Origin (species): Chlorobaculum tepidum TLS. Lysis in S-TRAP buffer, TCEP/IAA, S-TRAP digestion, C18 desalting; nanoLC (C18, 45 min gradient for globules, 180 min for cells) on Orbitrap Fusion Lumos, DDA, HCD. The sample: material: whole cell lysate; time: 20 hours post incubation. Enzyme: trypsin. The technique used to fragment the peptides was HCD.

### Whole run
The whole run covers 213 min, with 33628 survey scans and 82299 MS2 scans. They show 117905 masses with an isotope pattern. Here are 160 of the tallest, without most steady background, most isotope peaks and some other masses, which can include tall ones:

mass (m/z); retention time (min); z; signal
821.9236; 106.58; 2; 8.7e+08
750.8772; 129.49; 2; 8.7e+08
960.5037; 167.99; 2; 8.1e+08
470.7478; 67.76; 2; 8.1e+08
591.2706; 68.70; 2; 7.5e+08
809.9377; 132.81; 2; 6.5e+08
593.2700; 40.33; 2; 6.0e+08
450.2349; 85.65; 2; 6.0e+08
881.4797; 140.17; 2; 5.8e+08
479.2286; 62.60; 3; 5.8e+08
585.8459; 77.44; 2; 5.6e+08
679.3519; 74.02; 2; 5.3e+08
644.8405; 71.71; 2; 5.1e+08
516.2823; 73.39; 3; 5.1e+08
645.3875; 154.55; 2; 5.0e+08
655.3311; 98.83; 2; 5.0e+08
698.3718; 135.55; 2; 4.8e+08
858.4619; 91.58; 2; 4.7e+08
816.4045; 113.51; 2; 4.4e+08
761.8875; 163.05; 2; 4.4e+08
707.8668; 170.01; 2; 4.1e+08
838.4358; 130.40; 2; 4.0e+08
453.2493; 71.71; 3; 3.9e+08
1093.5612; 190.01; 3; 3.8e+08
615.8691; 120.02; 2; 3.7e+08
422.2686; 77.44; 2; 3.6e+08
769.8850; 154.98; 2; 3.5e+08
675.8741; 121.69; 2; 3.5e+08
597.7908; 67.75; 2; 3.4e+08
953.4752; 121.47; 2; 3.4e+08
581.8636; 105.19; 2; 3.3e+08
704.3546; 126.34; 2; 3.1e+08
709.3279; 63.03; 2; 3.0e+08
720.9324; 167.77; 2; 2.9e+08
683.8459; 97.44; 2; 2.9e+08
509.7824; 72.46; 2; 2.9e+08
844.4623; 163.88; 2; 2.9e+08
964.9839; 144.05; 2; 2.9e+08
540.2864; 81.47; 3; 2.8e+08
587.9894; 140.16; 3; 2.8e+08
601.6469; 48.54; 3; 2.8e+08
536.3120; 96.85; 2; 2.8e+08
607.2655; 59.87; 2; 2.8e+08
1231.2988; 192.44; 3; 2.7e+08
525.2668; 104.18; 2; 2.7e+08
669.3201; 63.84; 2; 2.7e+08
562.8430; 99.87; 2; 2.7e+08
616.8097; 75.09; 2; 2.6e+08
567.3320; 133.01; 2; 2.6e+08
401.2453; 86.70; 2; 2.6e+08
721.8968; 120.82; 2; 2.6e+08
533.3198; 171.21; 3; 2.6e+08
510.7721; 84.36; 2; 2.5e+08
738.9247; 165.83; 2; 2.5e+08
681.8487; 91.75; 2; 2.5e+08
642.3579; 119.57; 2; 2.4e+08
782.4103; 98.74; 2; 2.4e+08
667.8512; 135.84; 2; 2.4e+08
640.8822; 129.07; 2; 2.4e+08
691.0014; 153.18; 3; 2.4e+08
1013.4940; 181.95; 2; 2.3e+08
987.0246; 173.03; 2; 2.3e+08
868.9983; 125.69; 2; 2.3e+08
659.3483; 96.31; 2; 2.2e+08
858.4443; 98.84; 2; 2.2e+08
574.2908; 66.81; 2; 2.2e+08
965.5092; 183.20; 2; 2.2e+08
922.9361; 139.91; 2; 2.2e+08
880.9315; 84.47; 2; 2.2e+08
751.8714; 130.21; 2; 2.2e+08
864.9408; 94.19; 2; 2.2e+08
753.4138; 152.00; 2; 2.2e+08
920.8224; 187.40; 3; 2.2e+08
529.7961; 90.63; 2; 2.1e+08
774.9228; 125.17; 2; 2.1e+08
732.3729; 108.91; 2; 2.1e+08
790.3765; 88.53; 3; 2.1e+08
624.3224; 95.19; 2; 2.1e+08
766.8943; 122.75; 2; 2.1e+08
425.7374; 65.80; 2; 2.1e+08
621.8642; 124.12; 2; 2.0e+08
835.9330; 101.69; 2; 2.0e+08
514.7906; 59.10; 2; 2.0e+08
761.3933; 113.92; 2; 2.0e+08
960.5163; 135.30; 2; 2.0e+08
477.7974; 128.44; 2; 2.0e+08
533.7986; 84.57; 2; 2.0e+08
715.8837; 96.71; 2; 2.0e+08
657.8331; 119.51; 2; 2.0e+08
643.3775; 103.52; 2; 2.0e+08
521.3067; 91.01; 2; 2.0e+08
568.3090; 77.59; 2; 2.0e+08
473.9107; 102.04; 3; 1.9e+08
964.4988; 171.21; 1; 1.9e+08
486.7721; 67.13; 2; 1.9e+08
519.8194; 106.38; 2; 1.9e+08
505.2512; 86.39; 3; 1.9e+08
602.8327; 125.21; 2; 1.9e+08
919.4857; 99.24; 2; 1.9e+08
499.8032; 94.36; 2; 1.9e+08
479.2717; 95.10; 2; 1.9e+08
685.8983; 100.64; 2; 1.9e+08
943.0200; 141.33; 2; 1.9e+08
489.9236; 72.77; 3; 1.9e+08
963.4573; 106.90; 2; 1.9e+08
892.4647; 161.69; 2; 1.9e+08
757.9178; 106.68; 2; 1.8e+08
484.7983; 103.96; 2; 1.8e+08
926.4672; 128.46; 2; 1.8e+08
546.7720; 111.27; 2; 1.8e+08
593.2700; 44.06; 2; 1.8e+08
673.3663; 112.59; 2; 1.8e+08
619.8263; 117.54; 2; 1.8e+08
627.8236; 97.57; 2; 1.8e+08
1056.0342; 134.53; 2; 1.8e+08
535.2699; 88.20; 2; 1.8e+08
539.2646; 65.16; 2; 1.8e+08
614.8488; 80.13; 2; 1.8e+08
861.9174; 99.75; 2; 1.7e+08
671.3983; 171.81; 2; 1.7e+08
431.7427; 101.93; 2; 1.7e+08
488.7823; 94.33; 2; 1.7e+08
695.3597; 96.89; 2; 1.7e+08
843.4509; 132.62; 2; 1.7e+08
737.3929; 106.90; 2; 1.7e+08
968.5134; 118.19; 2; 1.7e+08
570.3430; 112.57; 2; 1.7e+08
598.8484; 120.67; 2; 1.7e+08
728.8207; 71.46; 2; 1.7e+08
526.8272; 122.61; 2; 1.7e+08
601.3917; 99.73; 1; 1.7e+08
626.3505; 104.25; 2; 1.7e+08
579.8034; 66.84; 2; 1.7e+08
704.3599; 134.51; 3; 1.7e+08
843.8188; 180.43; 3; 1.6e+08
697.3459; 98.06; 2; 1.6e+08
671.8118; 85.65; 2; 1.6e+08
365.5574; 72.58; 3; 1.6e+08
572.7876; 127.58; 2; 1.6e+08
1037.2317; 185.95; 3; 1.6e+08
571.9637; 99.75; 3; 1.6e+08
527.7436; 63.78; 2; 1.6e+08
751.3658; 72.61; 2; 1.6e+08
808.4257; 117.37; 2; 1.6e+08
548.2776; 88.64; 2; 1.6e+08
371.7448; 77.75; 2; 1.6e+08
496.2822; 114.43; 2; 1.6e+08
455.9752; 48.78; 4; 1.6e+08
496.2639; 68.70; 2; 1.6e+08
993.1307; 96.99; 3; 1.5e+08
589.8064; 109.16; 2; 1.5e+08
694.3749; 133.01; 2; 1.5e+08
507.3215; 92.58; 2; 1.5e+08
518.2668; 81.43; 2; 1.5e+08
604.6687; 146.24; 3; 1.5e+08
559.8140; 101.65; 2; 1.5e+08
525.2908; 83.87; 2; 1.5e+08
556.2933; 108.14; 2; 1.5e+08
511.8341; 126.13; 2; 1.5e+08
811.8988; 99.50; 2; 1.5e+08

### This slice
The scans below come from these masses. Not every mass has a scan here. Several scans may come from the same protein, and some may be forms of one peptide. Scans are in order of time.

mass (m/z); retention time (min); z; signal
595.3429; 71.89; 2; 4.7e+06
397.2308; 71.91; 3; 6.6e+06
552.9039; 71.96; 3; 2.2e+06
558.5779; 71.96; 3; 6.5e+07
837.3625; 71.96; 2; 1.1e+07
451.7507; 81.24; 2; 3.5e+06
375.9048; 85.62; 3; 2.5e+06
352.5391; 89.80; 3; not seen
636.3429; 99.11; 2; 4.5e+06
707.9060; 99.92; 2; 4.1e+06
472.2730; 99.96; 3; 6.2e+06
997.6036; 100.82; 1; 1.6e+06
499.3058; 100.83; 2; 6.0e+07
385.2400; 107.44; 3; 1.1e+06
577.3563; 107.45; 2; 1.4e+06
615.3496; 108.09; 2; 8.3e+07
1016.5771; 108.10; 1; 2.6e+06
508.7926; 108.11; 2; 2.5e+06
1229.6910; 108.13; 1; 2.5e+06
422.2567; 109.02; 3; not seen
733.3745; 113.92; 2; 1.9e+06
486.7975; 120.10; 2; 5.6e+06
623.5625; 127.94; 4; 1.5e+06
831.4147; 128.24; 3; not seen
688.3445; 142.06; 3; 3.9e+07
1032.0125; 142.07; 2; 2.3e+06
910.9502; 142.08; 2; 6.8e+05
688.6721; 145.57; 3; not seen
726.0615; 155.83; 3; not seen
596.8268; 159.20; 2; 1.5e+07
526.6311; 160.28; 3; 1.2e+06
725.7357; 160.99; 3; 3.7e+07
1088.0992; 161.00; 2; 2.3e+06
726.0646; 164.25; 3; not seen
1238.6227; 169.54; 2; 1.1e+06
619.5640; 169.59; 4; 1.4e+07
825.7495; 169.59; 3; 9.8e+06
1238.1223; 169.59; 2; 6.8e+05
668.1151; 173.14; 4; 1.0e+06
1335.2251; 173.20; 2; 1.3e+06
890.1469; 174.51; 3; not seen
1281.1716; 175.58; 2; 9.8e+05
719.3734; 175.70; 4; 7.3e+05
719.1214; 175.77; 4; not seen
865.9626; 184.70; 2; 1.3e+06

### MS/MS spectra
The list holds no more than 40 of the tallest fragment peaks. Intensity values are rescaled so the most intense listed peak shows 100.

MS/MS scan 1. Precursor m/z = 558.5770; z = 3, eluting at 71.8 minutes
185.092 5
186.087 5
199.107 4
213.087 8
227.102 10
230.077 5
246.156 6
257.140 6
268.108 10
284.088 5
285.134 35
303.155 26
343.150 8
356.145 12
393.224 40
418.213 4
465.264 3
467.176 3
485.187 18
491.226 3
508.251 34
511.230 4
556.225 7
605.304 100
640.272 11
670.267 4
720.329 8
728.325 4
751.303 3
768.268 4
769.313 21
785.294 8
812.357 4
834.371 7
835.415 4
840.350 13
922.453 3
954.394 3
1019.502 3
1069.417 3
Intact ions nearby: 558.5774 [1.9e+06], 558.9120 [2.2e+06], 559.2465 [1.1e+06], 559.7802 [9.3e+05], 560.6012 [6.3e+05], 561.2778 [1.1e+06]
Best match: FHPEEEANDPDFAR, 99%
Fragment assignments: {"246.156": "y2", "393.224": "y3", "508.251": "y4", "605.304": "y5", "303.155": "y5++", "720.329": "y6", "834.371": "y7", "285.134": "b2", "511.230": "b4", "640.272": "b5", "769.313": "b6", "840.350": "b7", "954.394": "b8", "1069.417": "b9", "491.226": "y4-NH3", "751.303": "b6-H2O", "257.140": "a2", "812.357": "a7", "185.092": "internal-DP-CO", "186.087": "internal-AN", "199.107": "internal-PE-CO", "213.087": "internal-DP", "227.102": "internal-PE", "230.077": "internal-ND", "356.145": "internal-PEE", "485.187": "internal-PEEE", "556.225": "internal-PEEEA", "670.267": "internal-PEEEAN"}

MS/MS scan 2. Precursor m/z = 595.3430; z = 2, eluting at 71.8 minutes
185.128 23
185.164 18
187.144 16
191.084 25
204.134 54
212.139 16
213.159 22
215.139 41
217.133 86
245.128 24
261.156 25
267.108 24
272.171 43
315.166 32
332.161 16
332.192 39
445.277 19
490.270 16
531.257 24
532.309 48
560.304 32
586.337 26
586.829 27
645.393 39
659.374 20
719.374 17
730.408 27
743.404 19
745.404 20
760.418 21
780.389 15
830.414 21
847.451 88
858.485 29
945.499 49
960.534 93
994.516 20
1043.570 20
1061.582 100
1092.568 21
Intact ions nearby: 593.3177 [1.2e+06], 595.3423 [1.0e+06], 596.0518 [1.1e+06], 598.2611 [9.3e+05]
Best match: KTLSDISLQGK, 99%
Fragment assignments: {"204.134": "y2", "332.192": "y3", "445.277": "y4", "532.309": "y5", "645.393": "y6", "760.418": "y7", "847.451": "y8", "960.534": "y9", "1061.582": "y10", "745.404": "b7", "858.485": "b8", "1043.570": "b10", "315.166": "y3-NH3", "212.139": "b2-H2O", "586.337": "p-H2O++", "586.829": "p-NH3++", "187.144": "internal-TL-CO", "215.139": "internal-TL"}

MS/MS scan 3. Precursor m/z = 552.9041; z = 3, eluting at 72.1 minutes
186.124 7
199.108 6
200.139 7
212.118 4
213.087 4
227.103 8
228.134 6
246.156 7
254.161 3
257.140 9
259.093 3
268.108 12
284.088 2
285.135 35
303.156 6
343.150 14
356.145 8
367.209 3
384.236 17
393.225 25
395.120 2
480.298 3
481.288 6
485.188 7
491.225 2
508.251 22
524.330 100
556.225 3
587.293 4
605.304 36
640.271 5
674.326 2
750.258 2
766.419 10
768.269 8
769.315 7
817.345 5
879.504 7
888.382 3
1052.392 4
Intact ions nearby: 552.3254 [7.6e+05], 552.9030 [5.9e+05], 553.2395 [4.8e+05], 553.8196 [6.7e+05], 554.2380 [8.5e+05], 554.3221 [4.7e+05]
Compared with scan 1, the neutral mass is about 17.02 Da lighter. The peaks in common include that scan's b2, b5, b6, y2, y3, y4, y5 and y5++. Shifted by that mass: that scan's b9 to 1052.392, y7 to 817.345.
Best match: FHPEEEAN[-17.0265]DPDFAR, 75% / anything else, 25%
Fragment assignments: {"246.156": "y2", "393.225": "y3", "508.251": "y4", "605.304": "y5", "303.156": "y5++", "817.345": "y7", "888.382": "y8", "285.135": "b2", "640.271": "b5", "769.315": "b6", "1052.392": "b9", "491.225": "y4-NH3", "587.293": "y5-H2O", "257.140": "a2", "199.108": "internal-PE-CO", "213.087": "internal-DP", "227.103": "internal-PE", "259.093": "internal-EE", "284.088": "internal-AN[-17.0265]D", "356.145": "internal-PEE", "485.188": "internal-PEEE", "556.225": "internal-PEEEA"}

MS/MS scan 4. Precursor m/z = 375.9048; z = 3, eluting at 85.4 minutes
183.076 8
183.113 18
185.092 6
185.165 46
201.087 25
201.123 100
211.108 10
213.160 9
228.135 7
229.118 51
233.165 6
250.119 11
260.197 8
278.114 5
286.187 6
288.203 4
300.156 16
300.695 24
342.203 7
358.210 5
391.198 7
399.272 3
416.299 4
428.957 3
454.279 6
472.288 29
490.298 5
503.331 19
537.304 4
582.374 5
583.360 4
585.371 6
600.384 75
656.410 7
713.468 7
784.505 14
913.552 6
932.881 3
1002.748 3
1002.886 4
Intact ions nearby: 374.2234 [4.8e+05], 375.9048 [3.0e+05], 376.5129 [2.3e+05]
Best match: IVEALPSIRK, 99%
Fragment assignments: {"416.299": "y3", "503.331": "y4", "600.384": "y5", "300.695": "y5++", "713.468": "y6", "784.505": "y7", "913.552": "y8", "213.160": "b2", "342.203": "b3", "490.298": "b9++", "286.187": "y2-NH3", "399.272": "y3-NH3", "582.374": "y5-H2O", "583.360": "y5-NH3", "185.165": "a2", "300.156": "internal-VEA", "454.279": "internal-PSIR"}

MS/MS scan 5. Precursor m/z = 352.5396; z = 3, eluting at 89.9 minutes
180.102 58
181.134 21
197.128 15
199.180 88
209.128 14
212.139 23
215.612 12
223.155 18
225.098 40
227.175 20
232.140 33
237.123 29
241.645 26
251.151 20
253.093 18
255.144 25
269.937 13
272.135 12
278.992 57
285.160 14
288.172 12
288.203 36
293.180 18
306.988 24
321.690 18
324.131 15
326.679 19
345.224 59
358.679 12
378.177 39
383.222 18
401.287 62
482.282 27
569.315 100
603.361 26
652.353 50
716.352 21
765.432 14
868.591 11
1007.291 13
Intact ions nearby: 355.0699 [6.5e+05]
Best match: LILM[+15.9949]SHLGR, 99%
Fragment assignments: {"232.140": "y2", "345.224": "y3", "482.282": "y4", "241.645": "y4++", "569.315": "y5", "285.160": "y5++", "716.352": "y6", "358.679": "y6++", "227.175": "b2", "652.353": "y6-CH4SO", "326.679": "y6-CH4SO++", "765.432": "y7-CH4SO", "199.180": "a2"}

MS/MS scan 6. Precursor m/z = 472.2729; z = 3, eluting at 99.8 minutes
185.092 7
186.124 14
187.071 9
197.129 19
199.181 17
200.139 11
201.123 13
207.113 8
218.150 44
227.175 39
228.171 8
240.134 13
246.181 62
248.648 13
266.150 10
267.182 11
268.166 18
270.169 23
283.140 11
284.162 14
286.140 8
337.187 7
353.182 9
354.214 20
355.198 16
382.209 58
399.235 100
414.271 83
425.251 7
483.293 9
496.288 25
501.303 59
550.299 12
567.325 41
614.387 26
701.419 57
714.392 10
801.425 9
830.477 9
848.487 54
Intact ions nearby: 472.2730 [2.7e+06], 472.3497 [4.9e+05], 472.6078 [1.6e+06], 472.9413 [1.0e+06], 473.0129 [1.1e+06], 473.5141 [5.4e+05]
Best match: GKVNPAFSLSPVAK, 99%
Fragment assignments: {"218.150": "y2", "414.271": "y4", "501.303": "y5", "614.387": "y6", "701.419": "y7", "848.487": "y8", "186.124": "b2", "399.235": "b4", "496.288": "b5", "248.648": "b5++", "567.325": "b6", "714.392": "b7", "801.425": "b8", "200.139": "y2-H2O", "201.123": "y2-NH3", "483.293": "y5-H2O", "830.477": "y8-H2O", "267.182": "b3-H2O", "268.166": "b3-NH3", "382.209": "b4-NH3", "240.134": "b5-NH3++", "550.299": "b6-NH3", "185.092": "internal-SP", "197.129": "internal-PV", "228.171": "internal-KV", "266.150": "internal-SPV-H2O", "283.140": "internal-NPA", "284.162": "internal-SPV", "355.198": "internal-SPVA"}

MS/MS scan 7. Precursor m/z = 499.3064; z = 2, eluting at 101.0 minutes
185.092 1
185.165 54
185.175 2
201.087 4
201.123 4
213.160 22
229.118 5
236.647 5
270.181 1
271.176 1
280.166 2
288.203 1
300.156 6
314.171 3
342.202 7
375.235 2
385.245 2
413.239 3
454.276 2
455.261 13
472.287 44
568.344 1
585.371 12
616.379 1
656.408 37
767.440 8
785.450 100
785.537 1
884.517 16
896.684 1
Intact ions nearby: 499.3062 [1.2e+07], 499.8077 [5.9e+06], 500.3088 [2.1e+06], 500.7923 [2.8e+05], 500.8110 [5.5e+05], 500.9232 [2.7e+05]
Relative to scan 4, this peptide measures about 128.09 Da lighter. The peaks in common include that scan's b2 and b3. Shifted by that mass, divided by the ion's charge: that scan's y3 to 288.203 (y2 here), y4 to 375.235 (y3 here), y5 to 472.287 (y4 here), y5++ to 236.647 (y4++ here), y6 to 585.371 (y5 here).
Best match: IVEALPSIR, 99%
Fragment assignments: {"288.203": "y2", "375.235": "y3", "472.287": "y4", "236.647": "y4++", "585.371": "y5", "656.408": "y6", "785.450": "y7", "884.517": "y8", "213.160": "b2", "342.202": "b3", "413.239": "b4", "271.176": "y2-NH3", "454.276": "y4-H2O", "455.261": "y4-NH3", "568.344": "y5-NH3", "767.440": "y7-H2O", "185.165": "a2", "385.245": "a4", "185.092": "internal-PS", "201.087": "internal-EA", "201.123": "internal-SI", "229.118": "internal-VE", "300.156": "internal-VEA", "314.171": "internal-EAL"}

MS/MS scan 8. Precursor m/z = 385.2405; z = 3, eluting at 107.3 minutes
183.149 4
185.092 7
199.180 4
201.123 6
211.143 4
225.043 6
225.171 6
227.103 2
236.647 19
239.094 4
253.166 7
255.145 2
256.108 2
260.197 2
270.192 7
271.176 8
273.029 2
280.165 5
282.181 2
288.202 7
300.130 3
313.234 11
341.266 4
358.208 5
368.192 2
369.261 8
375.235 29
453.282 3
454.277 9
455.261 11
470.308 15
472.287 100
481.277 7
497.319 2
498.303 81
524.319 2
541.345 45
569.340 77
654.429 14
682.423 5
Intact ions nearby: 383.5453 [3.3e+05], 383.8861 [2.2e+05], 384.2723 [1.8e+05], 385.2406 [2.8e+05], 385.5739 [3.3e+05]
Against scan 7, this peptide measures about 156.10 Da heavier. The peaks in common include scan 7's y2, y3, y4 and y4++. Shifted by that mass: scan 7's b2 to 369.261 (b3 here), b3 to 498.303 (b4 here), b4 to 569.340 (b5 here).
Best match: RIVEALPSIR, 99%
Fragment assignments: {"288.202": "y2", "375.235": "y3", "472.287": "y4", "236.647": "y4++", "270.192": "b2", "369.261": "b3", "498.303": "b4", "569.340": "b5", "682.423": "b6", "271.176": "y2-NH3", "358.208": "y3-NH3", "454.277": "y4-H2O", "455.261": "y4-NH3", "253.166": "b2-NH3", "481.277": "b4-NH3", "341.266": "a3", "470.308": "a4", "541.345": "a5", "654.429": "a6", "183.149": "internal-LP-CO", "185.092": "internal-PS", "201.123": "internal-SI", "211.143": "internal-LP", "282.181": "internal-ALP"}

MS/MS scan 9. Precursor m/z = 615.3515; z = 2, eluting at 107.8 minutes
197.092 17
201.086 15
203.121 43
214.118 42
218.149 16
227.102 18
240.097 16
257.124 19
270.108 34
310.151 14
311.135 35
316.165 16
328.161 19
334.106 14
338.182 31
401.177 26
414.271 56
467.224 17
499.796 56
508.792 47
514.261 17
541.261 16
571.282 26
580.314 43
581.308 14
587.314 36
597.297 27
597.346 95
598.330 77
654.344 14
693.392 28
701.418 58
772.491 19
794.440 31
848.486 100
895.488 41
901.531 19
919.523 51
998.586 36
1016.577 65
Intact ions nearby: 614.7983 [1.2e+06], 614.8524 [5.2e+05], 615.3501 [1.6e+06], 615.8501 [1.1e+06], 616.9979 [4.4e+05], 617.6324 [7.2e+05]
Compared with scan 6, the neutral mass is about 185.11 Da lighter. The peaks in common include that scan's y2, y4, y7 and y8.
Best match: VNPAFSLSPVAK, 90%
Fragment assignments: {"218.149": "y2", "414.271": "y4", "701.418": "y7", "848.486": "y8", "919.523": "y9", "1016.577": "y10", "508.792": "y10++", "214.118": "b2", "197.092": "b2-NH3", "316.165": "internal-PAF"}
Further peaks fit a co-eluting peptide: DAM[+15.9949]TTLLEYR (2+, m/z 614.80): b3 334.106, y2 338.182, y3 467.224, y5 693.392, y6 794.440, y7 895.488

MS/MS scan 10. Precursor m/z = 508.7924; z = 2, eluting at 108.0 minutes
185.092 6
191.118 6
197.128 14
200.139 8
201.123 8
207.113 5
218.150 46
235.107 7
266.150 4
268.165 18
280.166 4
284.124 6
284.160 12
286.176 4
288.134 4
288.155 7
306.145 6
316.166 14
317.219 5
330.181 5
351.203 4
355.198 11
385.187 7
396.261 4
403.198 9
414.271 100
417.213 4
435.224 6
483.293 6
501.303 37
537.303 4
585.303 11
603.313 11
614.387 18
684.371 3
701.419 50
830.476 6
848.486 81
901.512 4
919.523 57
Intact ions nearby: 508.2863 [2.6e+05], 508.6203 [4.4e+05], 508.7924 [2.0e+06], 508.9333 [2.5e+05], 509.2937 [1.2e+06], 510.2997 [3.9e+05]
Relative to scan 9, the neutral mass is about 213.12 Da lighter. The two peak together, so the shorter may have broken off the longer in the ion source. The peaks in common include scan 9's y2, y4, y7, y8 and y9.
Best match: PAFSLSPVAK, 99%
Fragment assignments: {"218.150": "y2", "317.219": "y3", "414.271": "y4", "501.303": "y5", "614.387": "y6", "701.419": "y7", "848.486": "y8", "919.523": "y9", "316.166": "b3", "403.198": "b4", "603.313": "b6", "200.139": "y2-H2O", "201.123": "y2-NH3", "396.261": "y4-H2O", "483.293": "y5-H2O", "830.476": "y8-H2O", "901.512": "y9-H2O", "385.187": "b4-H2O", "585.303": "b6-H2O", "185.092": "internal-SP", "197.128": "internal-PV", "207.113": "internal-FS-CO", "235.107": "internal-FS", "266.150": "internal-SPV-H2O", "268.165": "internal-PVA", "284.160": "internal-SPV", "288.134": "internal-AFS-H2O", "288.155": "internal-SLS", "306.145": "internal-AFS", "355.198": "internal-SPVA", "435.224": "internal-FSLS"}

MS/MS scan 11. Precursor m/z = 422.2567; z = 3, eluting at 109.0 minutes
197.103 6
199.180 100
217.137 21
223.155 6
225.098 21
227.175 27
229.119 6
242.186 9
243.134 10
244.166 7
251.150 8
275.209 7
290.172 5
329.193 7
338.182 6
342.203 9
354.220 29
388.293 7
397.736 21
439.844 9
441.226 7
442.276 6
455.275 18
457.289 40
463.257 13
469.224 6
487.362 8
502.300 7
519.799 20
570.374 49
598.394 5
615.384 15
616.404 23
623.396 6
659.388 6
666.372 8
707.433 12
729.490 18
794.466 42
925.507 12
Against scan 5, this peptide measures about 209.15 Da heavier. The peaks in common include scan 5's b2. Shifted by that mass, divided by the ion's charge: that scan's y6 to 925.507 (y8 here), y6++ to 463.257 (y8++ here).
Best match: LILMSHLGRPK, 99%
Fragment assignments: {"244.166": "y2", "457.289": "y4", "570.374": "y5", "707.433": "y6", "354.220": "y6++", "794.466": "y7", "397.736": "y7++", "925.507": "y8", "463.257": "y8++", "519.799": "y9++", "227.175": "b2", "502.300": "b9-H2O++", "199.180": "a2", "197.103": "internal-SH-CO", "223.155": "internal-HL-CO", "225.098": "internal-SH", "251.150": "internal-HL", "338.182": "internal-SHL", "469.224": "internal-LMSH"}

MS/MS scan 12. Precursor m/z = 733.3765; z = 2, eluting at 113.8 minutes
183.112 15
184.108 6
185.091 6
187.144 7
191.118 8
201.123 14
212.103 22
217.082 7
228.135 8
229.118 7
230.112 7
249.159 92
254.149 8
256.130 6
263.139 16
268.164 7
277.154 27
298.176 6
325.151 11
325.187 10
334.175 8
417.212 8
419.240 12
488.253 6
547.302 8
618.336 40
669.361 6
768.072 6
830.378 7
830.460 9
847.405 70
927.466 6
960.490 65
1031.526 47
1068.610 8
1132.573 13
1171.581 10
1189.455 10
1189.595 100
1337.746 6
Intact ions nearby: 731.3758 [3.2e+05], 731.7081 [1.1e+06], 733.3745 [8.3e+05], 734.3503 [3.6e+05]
Best match: YLGTALNDAQRPF, 99%
Fragment assignments: {"263.139": "y2", "419.240": "y3", "547.302": "y4", "618.336": "y5", "847.405": "y7", "960.490": "y8", "1031.526": "y9", "1132.573": "y10", "1189.595": "y11", "277.154": "b2", "334.175": "b3", "830.378": "y7-NH3", "1171.581": "y11-H2O", "417.212": "b4-H2O", "488.253": "b5-H2O", "249.159": "a2", "212.103": "internal-GTA-H2O", "228.135": "internal-LN", "230.112": "internal-GTA"}

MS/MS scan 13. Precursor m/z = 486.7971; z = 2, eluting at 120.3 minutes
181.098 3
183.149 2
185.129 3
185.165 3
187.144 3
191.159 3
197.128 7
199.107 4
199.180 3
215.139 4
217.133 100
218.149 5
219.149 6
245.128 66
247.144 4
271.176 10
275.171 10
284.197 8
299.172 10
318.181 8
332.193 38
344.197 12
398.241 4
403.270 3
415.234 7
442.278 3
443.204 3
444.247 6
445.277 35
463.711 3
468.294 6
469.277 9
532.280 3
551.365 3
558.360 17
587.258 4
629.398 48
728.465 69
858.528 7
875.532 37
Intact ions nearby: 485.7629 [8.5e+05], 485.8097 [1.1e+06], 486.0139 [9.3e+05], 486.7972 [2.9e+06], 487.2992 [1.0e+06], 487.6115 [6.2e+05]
Best match: PFVAILGGAK, 99%
Fragment assignments: {"218.149": "y2", "275.171": "y3", "332.193": "y4", "445.277": "y5", "558.360": "y6", "629.398": "y7", "728.465": "y8", "875.532": "y9", "245.128": "b2", "344.197": "b3", "415.234": "b4", "217.133": "a2", "185.129": "internal-AI", "219.149": "internal-FV-CO", "247.144": "internal-FV", "284.197": "internal-VAI", "299.172": "internal-LGGA", "318.181": "internal-FVA"}

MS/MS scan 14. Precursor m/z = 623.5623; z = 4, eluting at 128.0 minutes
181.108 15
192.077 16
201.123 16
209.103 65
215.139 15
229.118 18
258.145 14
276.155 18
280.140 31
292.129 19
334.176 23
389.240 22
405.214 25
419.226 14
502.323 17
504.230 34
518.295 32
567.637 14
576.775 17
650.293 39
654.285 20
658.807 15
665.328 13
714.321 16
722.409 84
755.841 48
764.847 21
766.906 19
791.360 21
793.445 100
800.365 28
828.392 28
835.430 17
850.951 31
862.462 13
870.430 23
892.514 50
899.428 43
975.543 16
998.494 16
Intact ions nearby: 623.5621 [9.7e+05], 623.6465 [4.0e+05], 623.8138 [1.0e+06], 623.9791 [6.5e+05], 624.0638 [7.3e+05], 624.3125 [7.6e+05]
Best match: AHASTEGITHFM[+15.9949]QTAVAGYLIEK, 99%
Fragment assignments: {"276.155": "y2", "389.240": "y3", "502.323": "y4", "722.409": "y6", "793.445": "y7", "892.514": "y8", "209.103": "b2", "280.140": "b3", "654.285": "b7", "576.775": "b11++", "650.293": "b12++", "714.321": "b13++", "764.847": "b14++", "800.365": "b15++", "258.145": "y2-H2O", "755.841": "b14-H2O++", "791.360": "b15-H2O++", "181.108": "a2", "215.139": "internal-IT", "292.129": "internal-AGY", "334.176": "internal-GYL", "405.214": "internal-AGYL"}

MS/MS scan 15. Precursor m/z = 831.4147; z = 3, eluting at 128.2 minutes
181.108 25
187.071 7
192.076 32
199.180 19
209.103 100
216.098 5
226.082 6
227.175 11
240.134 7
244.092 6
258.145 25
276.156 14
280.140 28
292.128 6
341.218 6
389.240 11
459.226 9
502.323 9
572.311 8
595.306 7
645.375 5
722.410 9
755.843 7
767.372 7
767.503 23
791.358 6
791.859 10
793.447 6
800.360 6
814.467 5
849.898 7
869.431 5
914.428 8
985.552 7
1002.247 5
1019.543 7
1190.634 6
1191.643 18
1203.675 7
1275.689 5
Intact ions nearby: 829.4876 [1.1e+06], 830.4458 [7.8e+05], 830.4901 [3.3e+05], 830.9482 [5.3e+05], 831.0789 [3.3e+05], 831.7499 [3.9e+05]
Best match: AHASTEGITHFM[+15.9949]QTAVAGYLIEK isolated at M+1, 90%
Fragment assignments: {"276.156": "y2", "389.240": "y3", "502.323": "y4", "722.410": "y6", "793.447": "y7", "209.103": "b2", "280.140": "b3", "767.372": "b8", "800.360": "b15++", "849.898": "b16++", "258.145": "y2-H2O", "1275.689": "y12-CH4SO", "755.843": "b14-H2O++", "791.358": "b15-H2O++", "791.859": "b15-NH3++", "181.108": "a2", "187.071": "internal-EG", "199.180": "internal-LI-CO", "227.175": "internal-LI", "292.128": "internal-AGY"}

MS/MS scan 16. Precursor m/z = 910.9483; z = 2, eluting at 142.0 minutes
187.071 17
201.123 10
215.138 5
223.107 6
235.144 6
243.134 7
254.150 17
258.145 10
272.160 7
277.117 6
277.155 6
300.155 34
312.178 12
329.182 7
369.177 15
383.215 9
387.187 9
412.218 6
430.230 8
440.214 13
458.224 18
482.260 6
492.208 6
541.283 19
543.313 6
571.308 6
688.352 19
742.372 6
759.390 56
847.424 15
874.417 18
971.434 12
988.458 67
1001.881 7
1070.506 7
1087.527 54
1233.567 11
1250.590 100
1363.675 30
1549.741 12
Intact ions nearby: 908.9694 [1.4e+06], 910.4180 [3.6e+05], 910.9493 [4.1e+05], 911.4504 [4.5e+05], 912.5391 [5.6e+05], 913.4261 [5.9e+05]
Best match: ASLGEIYVNDAFGTAHR, 99%
Fragment assignments: {"312.178": "y2", "383.215": "y3", "541.283": "y5", "688.352": "y6", "759.390": "y7", "874.417": "y8", "988.458": "y9", "1087.527": "y10", "1250.590": "y11", "1363.675": "y12", "1549.741": "y14", "272.160": "b3", "329.182": "b4", "458.224": "b5", "571.308": "b6", "971.434": "y9-NH3", "1070.506": "y10-NH3", "1233.567": "y11-NH3", "254.150": "b3-H2O", "440.214": "b5-H2O", "430.230": "a5", "543.313": "a6", "187.071": "internal-GE", "201.123": "internal-SL", "215.138": "internal-EI-CO", "243.134": "internal-EI", "258.145": "internal-SLG", "277.155": "internal-IY", "300.155": "internal-LGE", "387.187": "internal-SLGE", "492.208": "internal-YVND"}

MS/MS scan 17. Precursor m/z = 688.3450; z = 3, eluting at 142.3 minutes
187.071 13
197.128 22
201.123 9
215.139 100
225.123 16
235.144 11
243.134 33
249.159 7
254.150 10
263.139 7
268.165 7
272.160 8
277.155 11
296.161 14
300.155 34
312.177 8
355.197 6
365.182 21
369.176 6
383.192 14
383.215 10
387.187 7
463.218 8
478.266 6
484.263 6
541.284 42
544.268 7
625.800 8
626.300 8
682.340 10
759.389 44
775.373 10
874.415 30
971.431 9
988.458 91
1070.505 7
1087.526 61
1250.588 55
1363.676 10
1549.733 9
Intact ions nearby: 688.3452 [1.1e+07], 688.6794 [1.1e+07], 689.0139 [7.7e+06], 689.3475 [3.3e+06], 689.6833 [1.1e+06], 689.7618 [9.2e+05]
Against scan 16, the neutral mass is about 242.13 Da heavier. The two peak together, so the shorter may have broken off the longer in the ion source. Shared peaks include scan 16's y5, y7, y8, y9, y10, y11, y12 and y14.
Best match: ELASLGEIYVNDAFGTAHR, 99%
Fragment assignments: {"312.177": "y2", "383.215": "y3", "484.263": "y4", "541.284": "y5", "759.389": "y7", "874.415": "y8", "988.458": "y9", "1087.526": "y10", "544.268": "y10++", "1250.588": "y11", "625.800": "y11++", "1363.676": "y12", "682.340": "y12++", "1549.733": "y14", "775.373": "y14++", "243.134": "b2", "971.431": "y9-NH3", "1070.505": "y10-NH3", "225.123": "b2-H2O", "296.161": "b3-H2O", "383.192": "b4-H2O", "215.139": "a2", "187.071": "internal-GE", "201.123": "internal-SL", "235.144": "internal-YV-CO", "249.159": "internal-IY-CO", "254.150": "internal-LAS-H2O", "263.139": "internal-YV", "272.160": "internal-LAS", "277.155": "internal-IY", "300.155": "internal-LGE", "387.187": "internal-SLGE", "463.218": "internal-GEIY", "626.300": "y11++ isotope"}

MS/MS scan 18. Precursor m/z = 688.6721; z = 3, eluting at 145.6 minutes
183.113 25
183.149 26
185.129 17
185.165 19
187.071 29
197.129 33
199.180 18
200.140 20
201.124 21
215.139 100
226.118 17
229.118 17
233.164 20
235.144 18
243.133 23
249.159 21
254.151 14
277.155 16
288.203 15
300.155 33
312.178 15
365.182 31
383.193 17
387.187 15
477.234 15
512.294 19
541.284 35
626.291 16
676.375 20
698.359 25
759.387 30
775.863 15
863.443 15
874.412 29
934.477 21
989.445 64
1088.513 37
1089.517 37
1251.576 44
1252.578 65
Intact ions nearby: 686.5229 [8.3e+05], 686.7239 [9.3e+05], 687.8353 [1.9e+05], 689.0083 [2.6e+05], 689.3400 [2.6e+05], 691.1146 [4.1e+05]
Compared with scan 17, the neutral mass is about 0.98 Da heavier. Recurring here: that scan's b2, y2, y5, y7 and y8. Shifted by that mass, divided by the ion's charge: scan 17's y9 to 989.445, y10 to 1088.513, y11 to 1251.576, y11++ to 626.291, y14++ to 775.863.
Best match: ELASLGEIYVN[+0.9840]DAFGTAHR, 99%
Fragment assignments: {"312.178": "y2", "541.284": "y5", "759.387": "y7", "874.412": "y8", "989.445": "y9", "1088.513": "y10", "1251.576": "y11", "626.291": "y11++", "775.863": "y14++", "243.133": "b2", "383.193": "b4-H2O", "215.139": "a2", "300.155": "internal-LGE", "387.187": "internal-SLGE", "1089.517": "y10 isotope", "1252.578": "y11 isotope"}

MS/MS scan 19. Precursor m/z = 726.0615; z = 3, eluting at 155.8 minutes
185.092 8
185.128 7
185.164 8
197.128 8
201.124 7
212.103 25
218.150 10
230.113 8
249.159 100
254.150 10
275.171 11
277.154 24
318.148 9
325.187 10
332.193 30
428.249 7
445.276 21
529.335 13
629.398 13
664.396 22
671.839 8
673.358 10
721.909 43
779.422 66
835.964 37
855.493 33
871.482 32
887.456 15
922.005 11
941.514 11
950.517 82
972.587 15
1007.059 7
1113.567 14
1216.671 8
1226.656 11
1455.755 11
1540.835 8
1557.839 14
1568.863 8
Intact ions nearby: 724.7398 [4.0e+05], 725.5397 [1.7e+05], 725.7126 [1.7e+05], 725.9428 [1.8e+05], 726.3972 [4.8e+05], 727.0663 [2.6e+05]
Compared with scan 13, the neutral mass is about 1203.58 Da heavier. Recurring here: that scan's y2, y3, y4, y5 and y7.
Best match: YLGTALN[+0.9840]DAQRPFVAILGGAK, 99%
Fragment assignments: {"218.150": "y2", "275.171": "y3", "332.193": "y4", "445.276": "y5", "629.398": "y7", "972.587": "y10", "664.396": "y13++", "721.909": "y14++", "1557.839": "y15", "779.422": "y15++", "835.964": "y16++", "871.482": "y17++", "922.005": "y18++", "950.517": "y19++", "1007.059": "y20++", "277.154": "b2", "201.124": "y2-NH3", "428.249": "y5-NH3", "941.514": "y19-H2O++", "249.159": "a2", "185.128": "internal-AL", "212.103": "internal-GTA-H2O", "230.113": "internal-GTA"}

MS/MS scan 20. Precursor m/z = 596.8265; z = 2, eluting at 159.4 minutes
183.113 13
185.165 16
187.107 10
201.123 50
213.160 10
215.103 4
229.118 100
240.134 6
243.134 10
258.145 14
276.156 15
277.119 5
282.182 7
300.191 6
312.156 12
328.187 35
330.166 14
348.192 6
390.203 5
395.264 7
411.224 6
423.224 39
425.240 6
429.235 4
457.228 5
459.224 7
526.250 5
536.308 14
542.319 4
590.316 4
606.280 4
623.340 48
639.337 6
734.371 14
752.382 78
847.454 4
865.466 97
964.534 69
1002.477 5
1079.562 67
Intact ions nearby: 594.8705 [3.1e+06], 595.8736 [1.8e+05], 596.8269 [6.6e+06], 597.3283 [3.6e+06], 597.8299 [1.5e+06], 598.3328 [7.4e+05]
Best match: IDVLESLFEK, 99%
Fragment assignments: {"276.156": "y2", "423.224": "y3", "536.308": "y4", "623.340": "y5", "752.382": "y6", "865.466": "y7", "964.534": "y8", "1079.562": "y9", "229.118": "b2", "328.187": "b3", "258.145": "y2-H2O", "734.371": "y6-H2O", "847.454": "y7-H2O", "639.337": "b6-H2O", "201.123": "a2", "300.191": "a3", "185.165": "internal-VL-CO", "187.107": "internal-DV-CO", "213.160": "internal-VL", "215.103": "internal-DV", "243.134": "internal-LE", "277.119": "internal-FE", "312.156": "internal-LES-H2O", "330.166": "internal-LES", "348.192": "internal-SLF", "390.203": "internal-LFE", "429.235": "internal-VLES", "457.228": "internal-DVLE"}

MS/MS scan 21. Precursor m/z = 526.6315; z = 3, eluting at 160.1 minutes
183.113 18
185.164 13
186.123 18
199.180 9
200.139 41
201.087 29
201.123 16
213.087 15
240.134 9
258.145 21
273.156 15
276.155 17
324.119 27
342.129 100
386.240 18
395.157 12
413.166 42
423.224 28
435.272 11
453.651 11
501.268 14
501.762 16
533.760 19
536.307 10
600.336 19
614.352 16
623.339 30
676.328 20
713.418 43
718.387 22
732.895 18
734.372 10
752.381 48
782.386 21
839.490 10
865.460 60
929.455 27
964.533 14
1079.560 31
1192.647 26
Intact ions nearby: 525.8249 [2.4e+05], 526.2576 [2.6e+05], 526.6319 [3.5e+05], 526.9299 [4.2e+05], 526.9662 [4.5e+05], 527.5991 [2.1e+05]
Against scan 20, this peptide measures about 385.23 Da heavier. The peaks in common include that scan's y2, y3, y4, y5, y6, y7, y8 and y9. Moved by the same mass: that scan's b2 to 614.352 (b6 here), b3 to 713.418 (b7 here).
Best match: ISGKIDVLESLFEK, 99%
Fragment assignments: {"276.155": "y2", "423.224": "y3", "536.307": "y4", "623.339": "y5", "752.381": "y6", "865.460": "y7", "964.533": "y8", "1079.560": "y9", "1192.647": "y10", "732.895": "y13++", "201.123": "b2", "258.145": "b3", "386.240": "b4", "614.352": "b6", "713.418": "b7", "734.372": "y6-H2O", "183.113": "b2-H2O", "240.134": "b3-H2O", "186.123": "internal-GK", "273.156": "internal-SGK"}

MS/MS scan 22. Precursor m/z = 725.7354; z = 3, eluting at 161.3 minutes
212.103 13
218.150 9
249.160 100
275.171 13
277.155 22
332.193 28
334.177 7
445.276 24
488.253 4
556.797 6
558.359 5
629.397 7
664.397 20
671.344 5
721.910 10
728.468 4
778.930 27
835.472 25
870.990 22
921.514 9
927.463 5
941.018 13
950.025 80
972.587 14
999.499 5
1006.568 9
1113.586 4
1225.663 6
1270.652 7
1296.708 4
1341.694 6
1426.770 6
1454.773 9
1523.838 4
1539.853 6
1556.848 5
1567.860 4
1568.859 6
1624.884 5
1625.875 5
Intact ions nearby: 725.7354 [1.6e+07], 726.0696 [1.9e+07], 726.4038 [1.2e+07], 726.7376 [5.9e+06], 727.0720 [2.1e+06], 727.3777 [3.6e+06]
Compared with scan 19, this peptide measures about 0.98 Da lighter. The peaks in common include that scan's y2, y3, y4, y5, y7, y10, y13++ and y14++. Shifted by that mass, divided by the ion's charge: that scan's y15 to 1556.848, y15++ to 778.930, y16++ to 835.472, y17++ to 870.990, y18++ to 921.514.
Best match: YLGTALNDAQRPFVAILGGAK, 99%
Fragment assignments: {"218.150": "y2", "275.171": "y3", "332.193": "y4", "445.276": "y5", "558.359": "y6", "629.397": "y7", "728.468": "y8", "972.587": "y10", "664.397": "y13++", "721.910": "y14++", "1556.848": "y15", "778.930": "y15++", "835.472": "y16++", "870.990": "y17++", "921.514": "y18++", "950.025": "y19++", "1006.568": "y20++", "277.155": "b2", "334.177": "b3", "941.018": "y19-H2O++", "488.253": "b5-H2O", "249.160": "a2"}

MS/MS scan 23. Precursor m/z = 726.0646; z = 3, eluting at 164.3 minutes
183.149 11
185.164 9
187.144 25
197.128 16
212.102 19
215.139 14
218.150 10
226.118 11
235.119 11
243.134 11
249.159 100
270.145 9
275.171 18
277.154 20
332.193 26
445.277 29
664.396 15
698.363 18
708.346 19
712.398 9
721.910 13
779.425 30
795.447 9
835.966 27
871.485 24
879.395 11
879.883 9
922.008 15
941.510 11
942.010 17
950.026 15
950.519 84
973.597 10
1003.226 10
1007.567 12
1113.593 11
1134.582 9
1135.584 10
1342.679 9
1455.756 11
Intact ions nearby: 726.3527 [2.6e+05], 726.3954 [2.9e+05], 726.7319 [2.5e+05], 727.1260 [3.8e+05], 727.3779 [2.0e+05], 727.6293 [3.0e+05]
Same precursor as scan 19, but 8 min later. Recurring here: scan 19's y5, y13++, y14++, y15++, y16++, y17++, y18++ and y19++.
Best match: YLGTALN[+0.9840]DAQRPFVAILGGAK, 98%
Fragment assignments: {"218.150": "y2", "275.171": "y3", "332.193": "y4", "445.277": "y5", "664.396": "y13++", "721.910": "y14++", "779.425": "y15++", "835.966": "y16++", "871.485": "y17++", "922.008": "y18++", "950.519": "y19++", "277.154": "b2", "941.510": "y19-H2O++", "942.010": "y19-NH3++", "249.159": "a2"}

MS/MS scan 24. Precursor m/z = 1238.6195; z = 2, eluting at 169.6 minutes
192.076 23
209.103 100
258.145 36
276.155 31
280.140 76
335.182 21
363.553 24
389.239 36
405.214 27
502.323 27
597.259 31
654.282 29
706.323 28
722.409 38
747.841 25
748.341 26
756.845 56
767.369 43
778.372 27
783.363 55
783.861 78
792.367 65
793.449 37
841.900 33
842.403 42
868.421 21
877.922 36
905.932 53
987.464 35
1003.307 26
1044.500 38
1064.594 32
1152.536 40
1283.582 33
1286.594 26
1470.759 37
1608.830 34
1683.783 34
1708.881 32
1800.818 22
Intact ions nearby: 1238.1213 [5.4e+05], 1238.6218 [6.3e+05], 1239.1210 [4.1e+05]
Best match: AHASTEGITHFMQTAVAGYLIEK isolated at M+1, 99%
Fragment assignments: {"276.155": "y2", "389.239": "y3", "502.323": "y4", "722.409": "y6", "793.449": "y7", "1064.594": "y10", "1470.759": "y13", "1708.881": "y15", "209.103": "b2", "280.140": "b3", "597.259": "b6", "654.282": "b7", "767.369": "b8", "868.421": "b9", "1152.536": "b11", "1283.582": "b12", "706.323": "b13++", "756.845": "b14++", "792.367": "b15++", "841.900": "b16++", "905.932": "b18++", "987.464": "b19++", "258.145": "y2-H2O", "747.841": "b14-H2O++", "748.341": "b14-NH3++", "783.363": "b15-H2O++", "783.861": "b15-NH3++", "405.214": "internal-AGYL", "842.403": "b16++ isotope"}

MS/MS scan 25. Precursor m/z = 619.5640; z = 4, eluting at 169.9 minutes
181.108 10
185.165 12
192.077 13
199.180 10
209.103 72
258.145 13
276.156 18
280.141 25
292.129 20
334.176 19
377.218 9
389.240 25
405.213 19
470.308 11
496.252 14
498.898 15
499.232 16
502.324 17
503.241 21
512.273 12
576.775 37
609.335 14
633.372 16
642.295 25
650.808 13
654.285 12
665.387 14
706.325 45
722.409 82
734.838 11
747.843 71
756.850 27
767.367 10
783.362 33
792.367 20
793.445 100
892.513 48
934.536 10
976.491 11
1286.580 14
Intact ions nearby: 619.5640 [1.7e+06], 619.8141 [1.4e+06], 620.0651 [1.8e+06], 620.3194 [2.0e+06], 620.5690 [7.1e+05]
Compared with scan 14, the neutral mass is about 15.99 Da lighter. Shared peaks include scan 14's b7, b11++, y2, y3, y4, y6, y7 and y8. Moved by the same mass, divided by the ion's charge: scan 14's b12++ to 642.295, b13++ to 706.325, b14++ to 756.850, b15++ to 792.367.
Best match: AHASTEGITHFMQTAVAGYLIEK, 99%
Fragment assignments: {"276.156": "y2", "389.240": "y3", "502.324": "y4", "665.387": "y5", "722.409": "y6", "793.445": "y7", "892.513": "y8", "209.103": "b2", "280.141": "b3", "654.285": "b7", "767.367": "b8", "503.241": "b10++", "576.775": "b11++", "642.295": "b12++", "706.325": "b13++", "756.850": "b14++", "792.367": "b15++", "258.145": "y2-H2O", "747.843": "b14-H2O++", "783.362": "b15-H2O++", "181.108": "a2", "292.129": "internal-AGY", "334.176": "internal-GYL", "405.213": "internal-AGYL"}

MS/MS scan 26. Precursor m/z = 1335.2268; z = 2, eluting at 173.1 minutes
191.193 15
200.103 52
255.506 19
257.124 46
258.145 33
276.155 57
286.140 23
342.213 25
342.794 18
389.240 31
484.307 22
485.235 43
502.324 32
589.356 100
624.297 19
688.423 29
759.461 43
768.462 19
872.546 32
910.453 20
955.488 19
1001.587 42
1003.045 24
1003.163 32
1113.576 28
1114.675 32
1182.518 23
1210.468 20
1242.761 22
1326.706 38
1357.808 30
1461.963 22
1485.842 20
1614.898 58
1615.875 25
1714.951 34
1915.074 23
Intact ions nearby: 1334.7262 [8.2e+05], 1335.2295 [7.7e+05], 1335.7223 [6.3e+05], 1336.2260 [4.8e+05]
Best match: AQGLDVGNSLVEENKLELAVSLLEK isolated at M+1, 85% / AQGLDVGNSLVEEN[+0.9840]KLELAVSLLEK, 10%
Fragment assignments (first sequence): {"276.155": "y2", "389.240": "y3", "502.324": "y4", "589.356": "y5", "688.423": "y6", "759.461": "y7", "872.546": "y8", "1001.587": "y9", "1114.675": "y10", "1242.761": "y11", "1485.842": "y13", "1614.898": "y14", "200.103": "b2", "257.124": "b3", "485.235": "b5", "955.488": "b10", "258.145": "y2-H2O", "484.307": "y4-H2O", "624.297": "b7-NH3", "286.140": "internal-GLD"}

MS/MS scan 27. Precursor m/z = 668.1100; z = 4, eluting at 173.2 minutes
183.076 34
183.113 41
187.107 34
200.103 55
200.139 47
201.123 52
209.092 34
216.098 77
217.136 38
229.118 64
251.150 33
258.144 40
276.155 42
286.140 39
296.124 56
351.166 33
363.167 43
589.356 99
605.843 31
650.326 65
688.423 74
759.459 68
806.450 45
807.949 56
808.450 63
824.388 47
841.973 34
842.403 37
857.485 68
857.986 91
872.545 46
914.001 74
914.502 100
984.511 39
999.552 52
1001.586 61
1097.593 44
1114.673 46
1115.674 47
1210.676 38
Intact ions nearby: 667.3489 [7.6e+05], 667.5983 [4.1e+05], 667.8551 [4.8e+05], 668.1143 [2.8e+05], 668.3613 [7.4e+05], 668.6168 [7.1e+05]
Best match: AQGLDVGNSLVEEN[+0.9840]KLELAVSLLEK, 40% / AQGLDVGNSLVEENKLELAVSLLEK isolated at M+1, 20% / AQGLDVGN[+0.9840]SLVEENKLELAVSLLEK, 10% / anything else, 30%
Fragment assignments (first sequence): {"276.155": "y2", "589.356": "y5", "688.423": "y6", "759.459": "y7", "872.545": "y8", "1001.586": "y9", "1114.673": "y10", "808.450": "y14++", "857.986": "y15++", "200.103": "b2", "842.403": "b9", "258.144": "y2-H2O", "183.076": "b2-NH3", "824.388": "b9-H2O", "183.113": "internal-SL-H2O", "187.107": "internal-VS", "201.123": "internal-SL", "229.118": "internal-LD", "286.140": "internal-GLD", "1115.674": "y10 isotope"}

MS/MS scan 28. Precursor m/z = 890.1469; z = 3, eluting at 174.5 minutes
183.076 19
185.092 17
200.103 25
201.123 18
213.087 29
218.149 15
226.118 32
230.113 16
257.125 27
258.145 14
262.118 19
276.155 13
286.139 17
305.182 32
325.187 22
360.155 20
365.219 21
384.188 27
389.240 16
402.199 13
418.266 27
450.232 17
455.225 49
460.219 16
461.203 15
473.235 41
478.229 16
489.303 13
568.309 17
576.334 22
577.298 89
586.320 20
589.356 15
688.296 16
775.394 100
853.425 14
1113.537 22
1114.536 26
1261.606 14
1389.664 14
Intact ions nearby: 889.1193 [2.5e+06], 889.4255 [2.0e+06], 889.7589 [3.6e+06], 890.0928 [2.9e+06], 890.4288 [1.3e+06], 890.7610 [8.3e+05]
Best match: AQGLDVGNSLVEENKLELAVSLLEK, 60% / anything else, 40%
Fragment assignments: {"276.155": "y2", "389.240": "y3", "589.356": "y5", "200.103": "b2", "257.125": "b3", "258.145": "y2-H2O", "183.076": "b2-NH3"}
Further peaks fit a co-eluting peptide: QTFTPQVM[+15.9949]TDIGAFGGFFQPDFAK (3+, m/z 889.42): y2 218.149, b2 230.113, y3 365.219, b4 478.229, y5 577.298, y10 1113.537

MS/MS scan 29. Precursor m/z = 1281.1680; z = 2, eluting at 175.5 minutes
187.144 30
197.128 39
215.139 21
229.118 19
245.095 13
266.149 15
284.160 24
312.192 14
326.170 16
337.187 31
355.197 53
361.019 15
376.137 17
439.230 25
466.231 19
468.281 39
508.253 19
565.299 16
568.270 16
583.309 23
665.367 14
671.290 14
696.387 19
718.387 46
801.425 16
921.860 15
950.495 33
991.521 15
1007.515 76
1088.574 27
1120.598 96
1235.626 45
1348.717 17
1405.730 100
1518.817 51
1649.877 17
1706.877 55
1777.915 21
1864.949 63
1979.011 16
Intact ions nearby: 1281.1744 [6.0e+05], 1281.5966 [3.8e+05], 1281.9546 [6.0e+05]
Best match: VEPVSAISAGMIGLDIGPATIETYR isolated at M+1, 99%
Fragment assignments: {"439.230": "y3", "568.270": "y4", "950.495": "y8", "1007.515": "y9", "1120.598": "y10", "1235.626": "y11", "1348.717": "y12", "1405.730": "y13", "1518.817": "y14", "1706.877": "y16", "1777.915": "y17", "1864.949": "y18", "229.118": "b2", "326.170": "b3", "583.309": "b6", "696.387": "b7", "565.299": "b6-H2O", "187.144": "internal-TI-CO", "197.128": "internal-PV", "215.139": "internal-TI", "266.149": "internal-PVS-H2O", "284.160": "internal-PVS", "355.197": "internal-PVSA", "468.281": "internal-PVSAI"}

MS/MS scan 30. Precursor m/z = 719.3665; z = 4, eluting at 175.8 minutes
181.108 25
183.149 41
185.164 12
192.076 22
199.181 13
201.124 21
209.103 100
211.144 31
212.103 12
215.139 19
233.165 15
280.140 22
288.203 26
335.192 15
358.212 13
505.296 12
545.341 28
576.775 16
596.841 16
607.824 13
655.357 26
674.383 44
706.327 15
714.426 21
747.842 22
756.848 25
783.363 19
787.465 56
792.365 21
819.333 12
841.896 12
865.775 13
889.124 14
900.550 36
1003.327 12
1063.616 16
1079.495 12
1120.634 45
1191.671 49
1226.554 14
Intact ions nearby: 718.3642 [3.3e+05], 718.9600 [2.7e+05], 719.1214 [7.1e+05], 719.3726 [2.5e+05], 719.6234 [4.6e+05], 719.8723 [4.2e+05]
Best match: AHASTEGITHFMQTAVAGYLIEKELR isolated at M+1, 90%
Fragment assignments: {"288.203": "y2", "545.341": "y4", "674.383": "y5", "787.465": "y6", "900.550": "y7", "1063.616": "y8", "1120.634": "y9", "1191.671": "y10", "889.124": "y24+++", "209.103": "b2", "280.140": "b3", "576.775": "b11++", "706.327": "b13++", "756.848": "b14++", "792.365": "b15++", "841.896": "b16++", "747.842": "b14-H2O++", "783.363": "b15-H2O++", "181.108": "a2", "215.139": "internal-IT"}

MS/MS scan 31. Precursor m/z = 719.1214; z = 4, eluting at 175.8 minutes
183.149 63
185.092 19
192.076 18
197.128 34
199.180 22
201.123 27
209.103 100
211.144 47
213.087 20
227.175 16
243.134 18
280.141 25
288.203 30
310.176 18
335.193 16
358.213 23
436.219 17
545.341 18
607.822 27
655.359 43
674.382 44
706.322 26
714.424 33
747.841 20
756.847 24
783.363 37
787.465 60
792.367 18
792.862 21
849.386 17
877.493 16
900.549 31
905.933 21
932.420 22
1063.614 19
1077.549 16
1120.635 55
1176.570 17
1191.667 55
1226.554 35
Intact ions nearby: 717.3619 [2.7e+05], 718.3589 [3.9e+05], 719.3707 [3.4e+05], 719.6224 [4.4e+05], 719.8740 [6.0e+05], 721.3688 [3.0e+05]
Relative to scan 25, the neutral mass is about 398.23 Da heavier. Shared peaks include scan 25's b2, b3, b13++, b14++ and b15++. Shifted by that mass: scan 25's y2 to 674.382 (y5 here), y3 to 787.465 (y6 here), y4 to 900.549 (y7 here), y5 to 1063.614 (y8 here), y6 to 1120.635 (y9 here).
Best match: AHASTEGITHFMQTAVAGYLIEKELR, 99%
Fragment assignments: {"288.203": "y2", "545.341": "y4", "674.382": "y5", "787.465": "y6", "900.549": "y7", "1063.614": "y8", "1120.635": "y9", "1191.667": "y10", "209.103": "b2", "280.141": "b3", "706.322": "b13++", "756.847": "b14++", "792.367": "b15++", "905.933": "b18++", "747.841": "b14-H2O++", "783.363": "b15-H2O++", "199.180": "internal-LI-CO", "227.175": "internal-LI", "243.134": "internal-IE", "792.862": "b15++ isotope"}

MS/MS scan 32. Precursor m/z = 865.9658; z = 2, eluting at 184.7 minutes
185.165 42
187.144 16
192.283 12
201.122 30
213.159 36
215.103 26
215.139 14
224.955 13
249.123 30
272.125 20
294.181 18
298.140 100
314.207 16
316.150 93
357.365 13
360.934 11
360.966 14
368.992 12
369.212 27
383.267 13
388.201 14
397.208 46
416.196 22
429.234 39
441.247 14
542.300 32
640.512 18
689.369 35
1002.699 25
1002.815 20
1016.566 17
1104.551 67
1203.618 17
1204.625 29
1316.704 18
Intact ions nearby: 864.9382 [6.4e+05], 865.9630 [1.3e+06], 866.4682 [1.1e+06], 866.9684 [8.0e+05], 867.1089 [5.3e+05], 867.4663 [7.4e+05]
Best match: VDTVLVGGAMVFTFFK, 99%
Fragment assignments: {"294.181": "y2", "441.247": "y3", "542.300": "y4", "689.369": "y5", "1104.551": "y10", "1203.618": "y11", "1316.704": "y12", "215.103": "b2", "316.150": "b3", "298.140": "b3-H2O", "397.208": "b4-H2O", "185.165": "internal-VL-CO", "201.122": "internal-TV", "213.159": "internal-VL", "249.123": "internal-FT", "314.207": "internal-TVL", "429.234": "internal-DTVL"}

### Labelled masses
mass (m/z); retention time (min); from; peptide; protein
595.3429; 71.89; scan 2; KTLSDISLQGK; pgk
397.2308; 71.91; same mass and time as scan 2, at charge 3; KTLSDISLQGK; pgk
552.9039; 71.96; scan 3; FHPEEEAN[-17.0265]DPDFAR (uncertain); pgk, if the peptide is right
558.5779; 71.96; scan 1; FHPEEEANDPDFAR; pgk
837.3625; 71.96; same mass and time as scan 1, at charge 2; FHPEEEANDPDFAR; pgk
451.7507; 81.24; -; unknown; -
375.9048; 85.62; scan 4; IVEALPSIRK; pgk
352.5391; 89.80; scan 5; LILM[+15.9949]SHLGR; pgk
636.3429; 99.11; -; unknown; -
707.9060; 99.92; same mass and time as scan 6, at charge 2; GKVNPAFSLSPVAK; pgk
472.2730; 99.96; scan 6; GKVNPAFSLSPVAK; pgk
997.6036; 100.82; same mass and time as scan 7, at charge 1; IVEALPSIR; pgk
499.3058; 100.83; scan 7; IVEALPSIR; pgk
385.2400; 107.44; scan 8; RIVEALPSIR; pgk
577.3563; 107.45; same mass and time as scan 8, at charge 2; RIVEALPSIR; pgk
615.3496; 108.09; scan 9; VNPAFSLSPVAK; pgk
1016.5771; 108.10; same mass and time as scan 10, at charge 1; PAFSLSPVAK; pgk
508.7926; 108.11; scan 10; PAFSLSPVAK; pgk
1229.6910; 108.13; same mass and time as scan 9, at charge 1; VNPAFSLSPVAK; pgk
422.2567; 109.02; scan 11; LILMSHLGRPK; pgk
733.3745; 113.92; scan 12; YLGTALNDAQRPF; pgk
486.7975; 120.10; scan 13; PFVAILGGAK; pgk
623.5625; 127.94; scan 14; AHASTEGITHFM[+15.9949]QTAVAGYLIEK; pgk
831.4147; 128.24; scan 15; AHASTEGITHFM[+15.9949]QTAVAGYLIEK isolated at M+1; pgk
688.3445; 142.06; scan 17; ELASLGEIYVNDAFGTAHR; pgk
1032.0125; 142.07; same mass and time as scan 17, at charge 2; ELASLGEIYVNDAFGTAHR; pgk
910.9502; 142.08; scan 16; ASLGEIYVNDAFGTAHR; pgk
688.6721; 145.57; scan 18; ELASLGEIYVN[+0.9840]DAFGTAHR; pgk
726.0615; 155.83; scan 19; YLGTALN[+0.9840]DAQRPFVAILGGAK; pgk
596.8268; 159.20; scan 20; IDVLESLFEK; pgk
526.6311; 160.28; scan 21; ISGKIDVLESLFEK; pgk
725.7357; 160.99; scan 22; YLGTALNDAQRPFVAILGGAK; pgk
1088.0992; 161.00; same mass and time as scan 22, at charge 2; YLGTALNDAQRPFVAILGGAK; pgk
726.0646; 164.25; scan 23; YLGTALN[+0.9840]DAQRPFVAILGGAK; pgk
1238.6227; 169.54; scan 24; AHASTEGITHFMQTAVAGYLIEK isolated at M+1; pgk
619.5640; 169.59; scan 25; AHASTEGITHFMQTAVAGYLIEK; pgk
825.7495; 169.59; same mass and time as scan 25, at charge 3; AHASTEGITHFMQTAVAGYLIEK; pgk
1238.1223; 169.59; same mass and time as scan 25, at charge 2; AHASTEGITHFMQTAVAGYLIEK; pgk
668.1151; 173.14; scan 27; AQGLDVGNSLVEEN[+0.9840]KLELAVSLLEK (only a guess); pgk, if the peptide is right
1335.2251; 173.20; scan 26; AQGLDVGNSLVEENKLELAVSLLEK isolated at M+1; pgk
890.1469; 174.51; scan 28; AQGLDVGNSLVEENKLELAVSLLEK (uncertain); pgk, if the peptide is right
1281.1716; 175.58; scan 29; VEPVSAISAGMIGLDIGPATIETYR isolated at M+1; pgk
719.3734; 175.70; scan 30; AHASTEGITHFMQTAVAGYLIEKELR isolated at M+1; pgk
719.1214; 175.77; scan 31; AHASTEGITHFMQTAVAGYLIEKELR; pgk
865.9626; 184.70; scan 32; VDTVLVGGAMVFTFFK; pgk

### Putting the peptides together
- Scans 1, 2, 4, 5, 6, 7, 8, 9, 10, 11, 12, 13, 14, 15, 16, 17, 18, 19, 20, 21, 22, 23, 24, 25, 26, 29, 30, 31 and 32: 22 peptides of Phosphoglycerate kinase (pgk, Q8KAE1). These scans cover residues 4-14, 37-47, 55-79, 120-254 and 282-306 of its 397 residues. Scans 3, 27 and 28 may belong here too.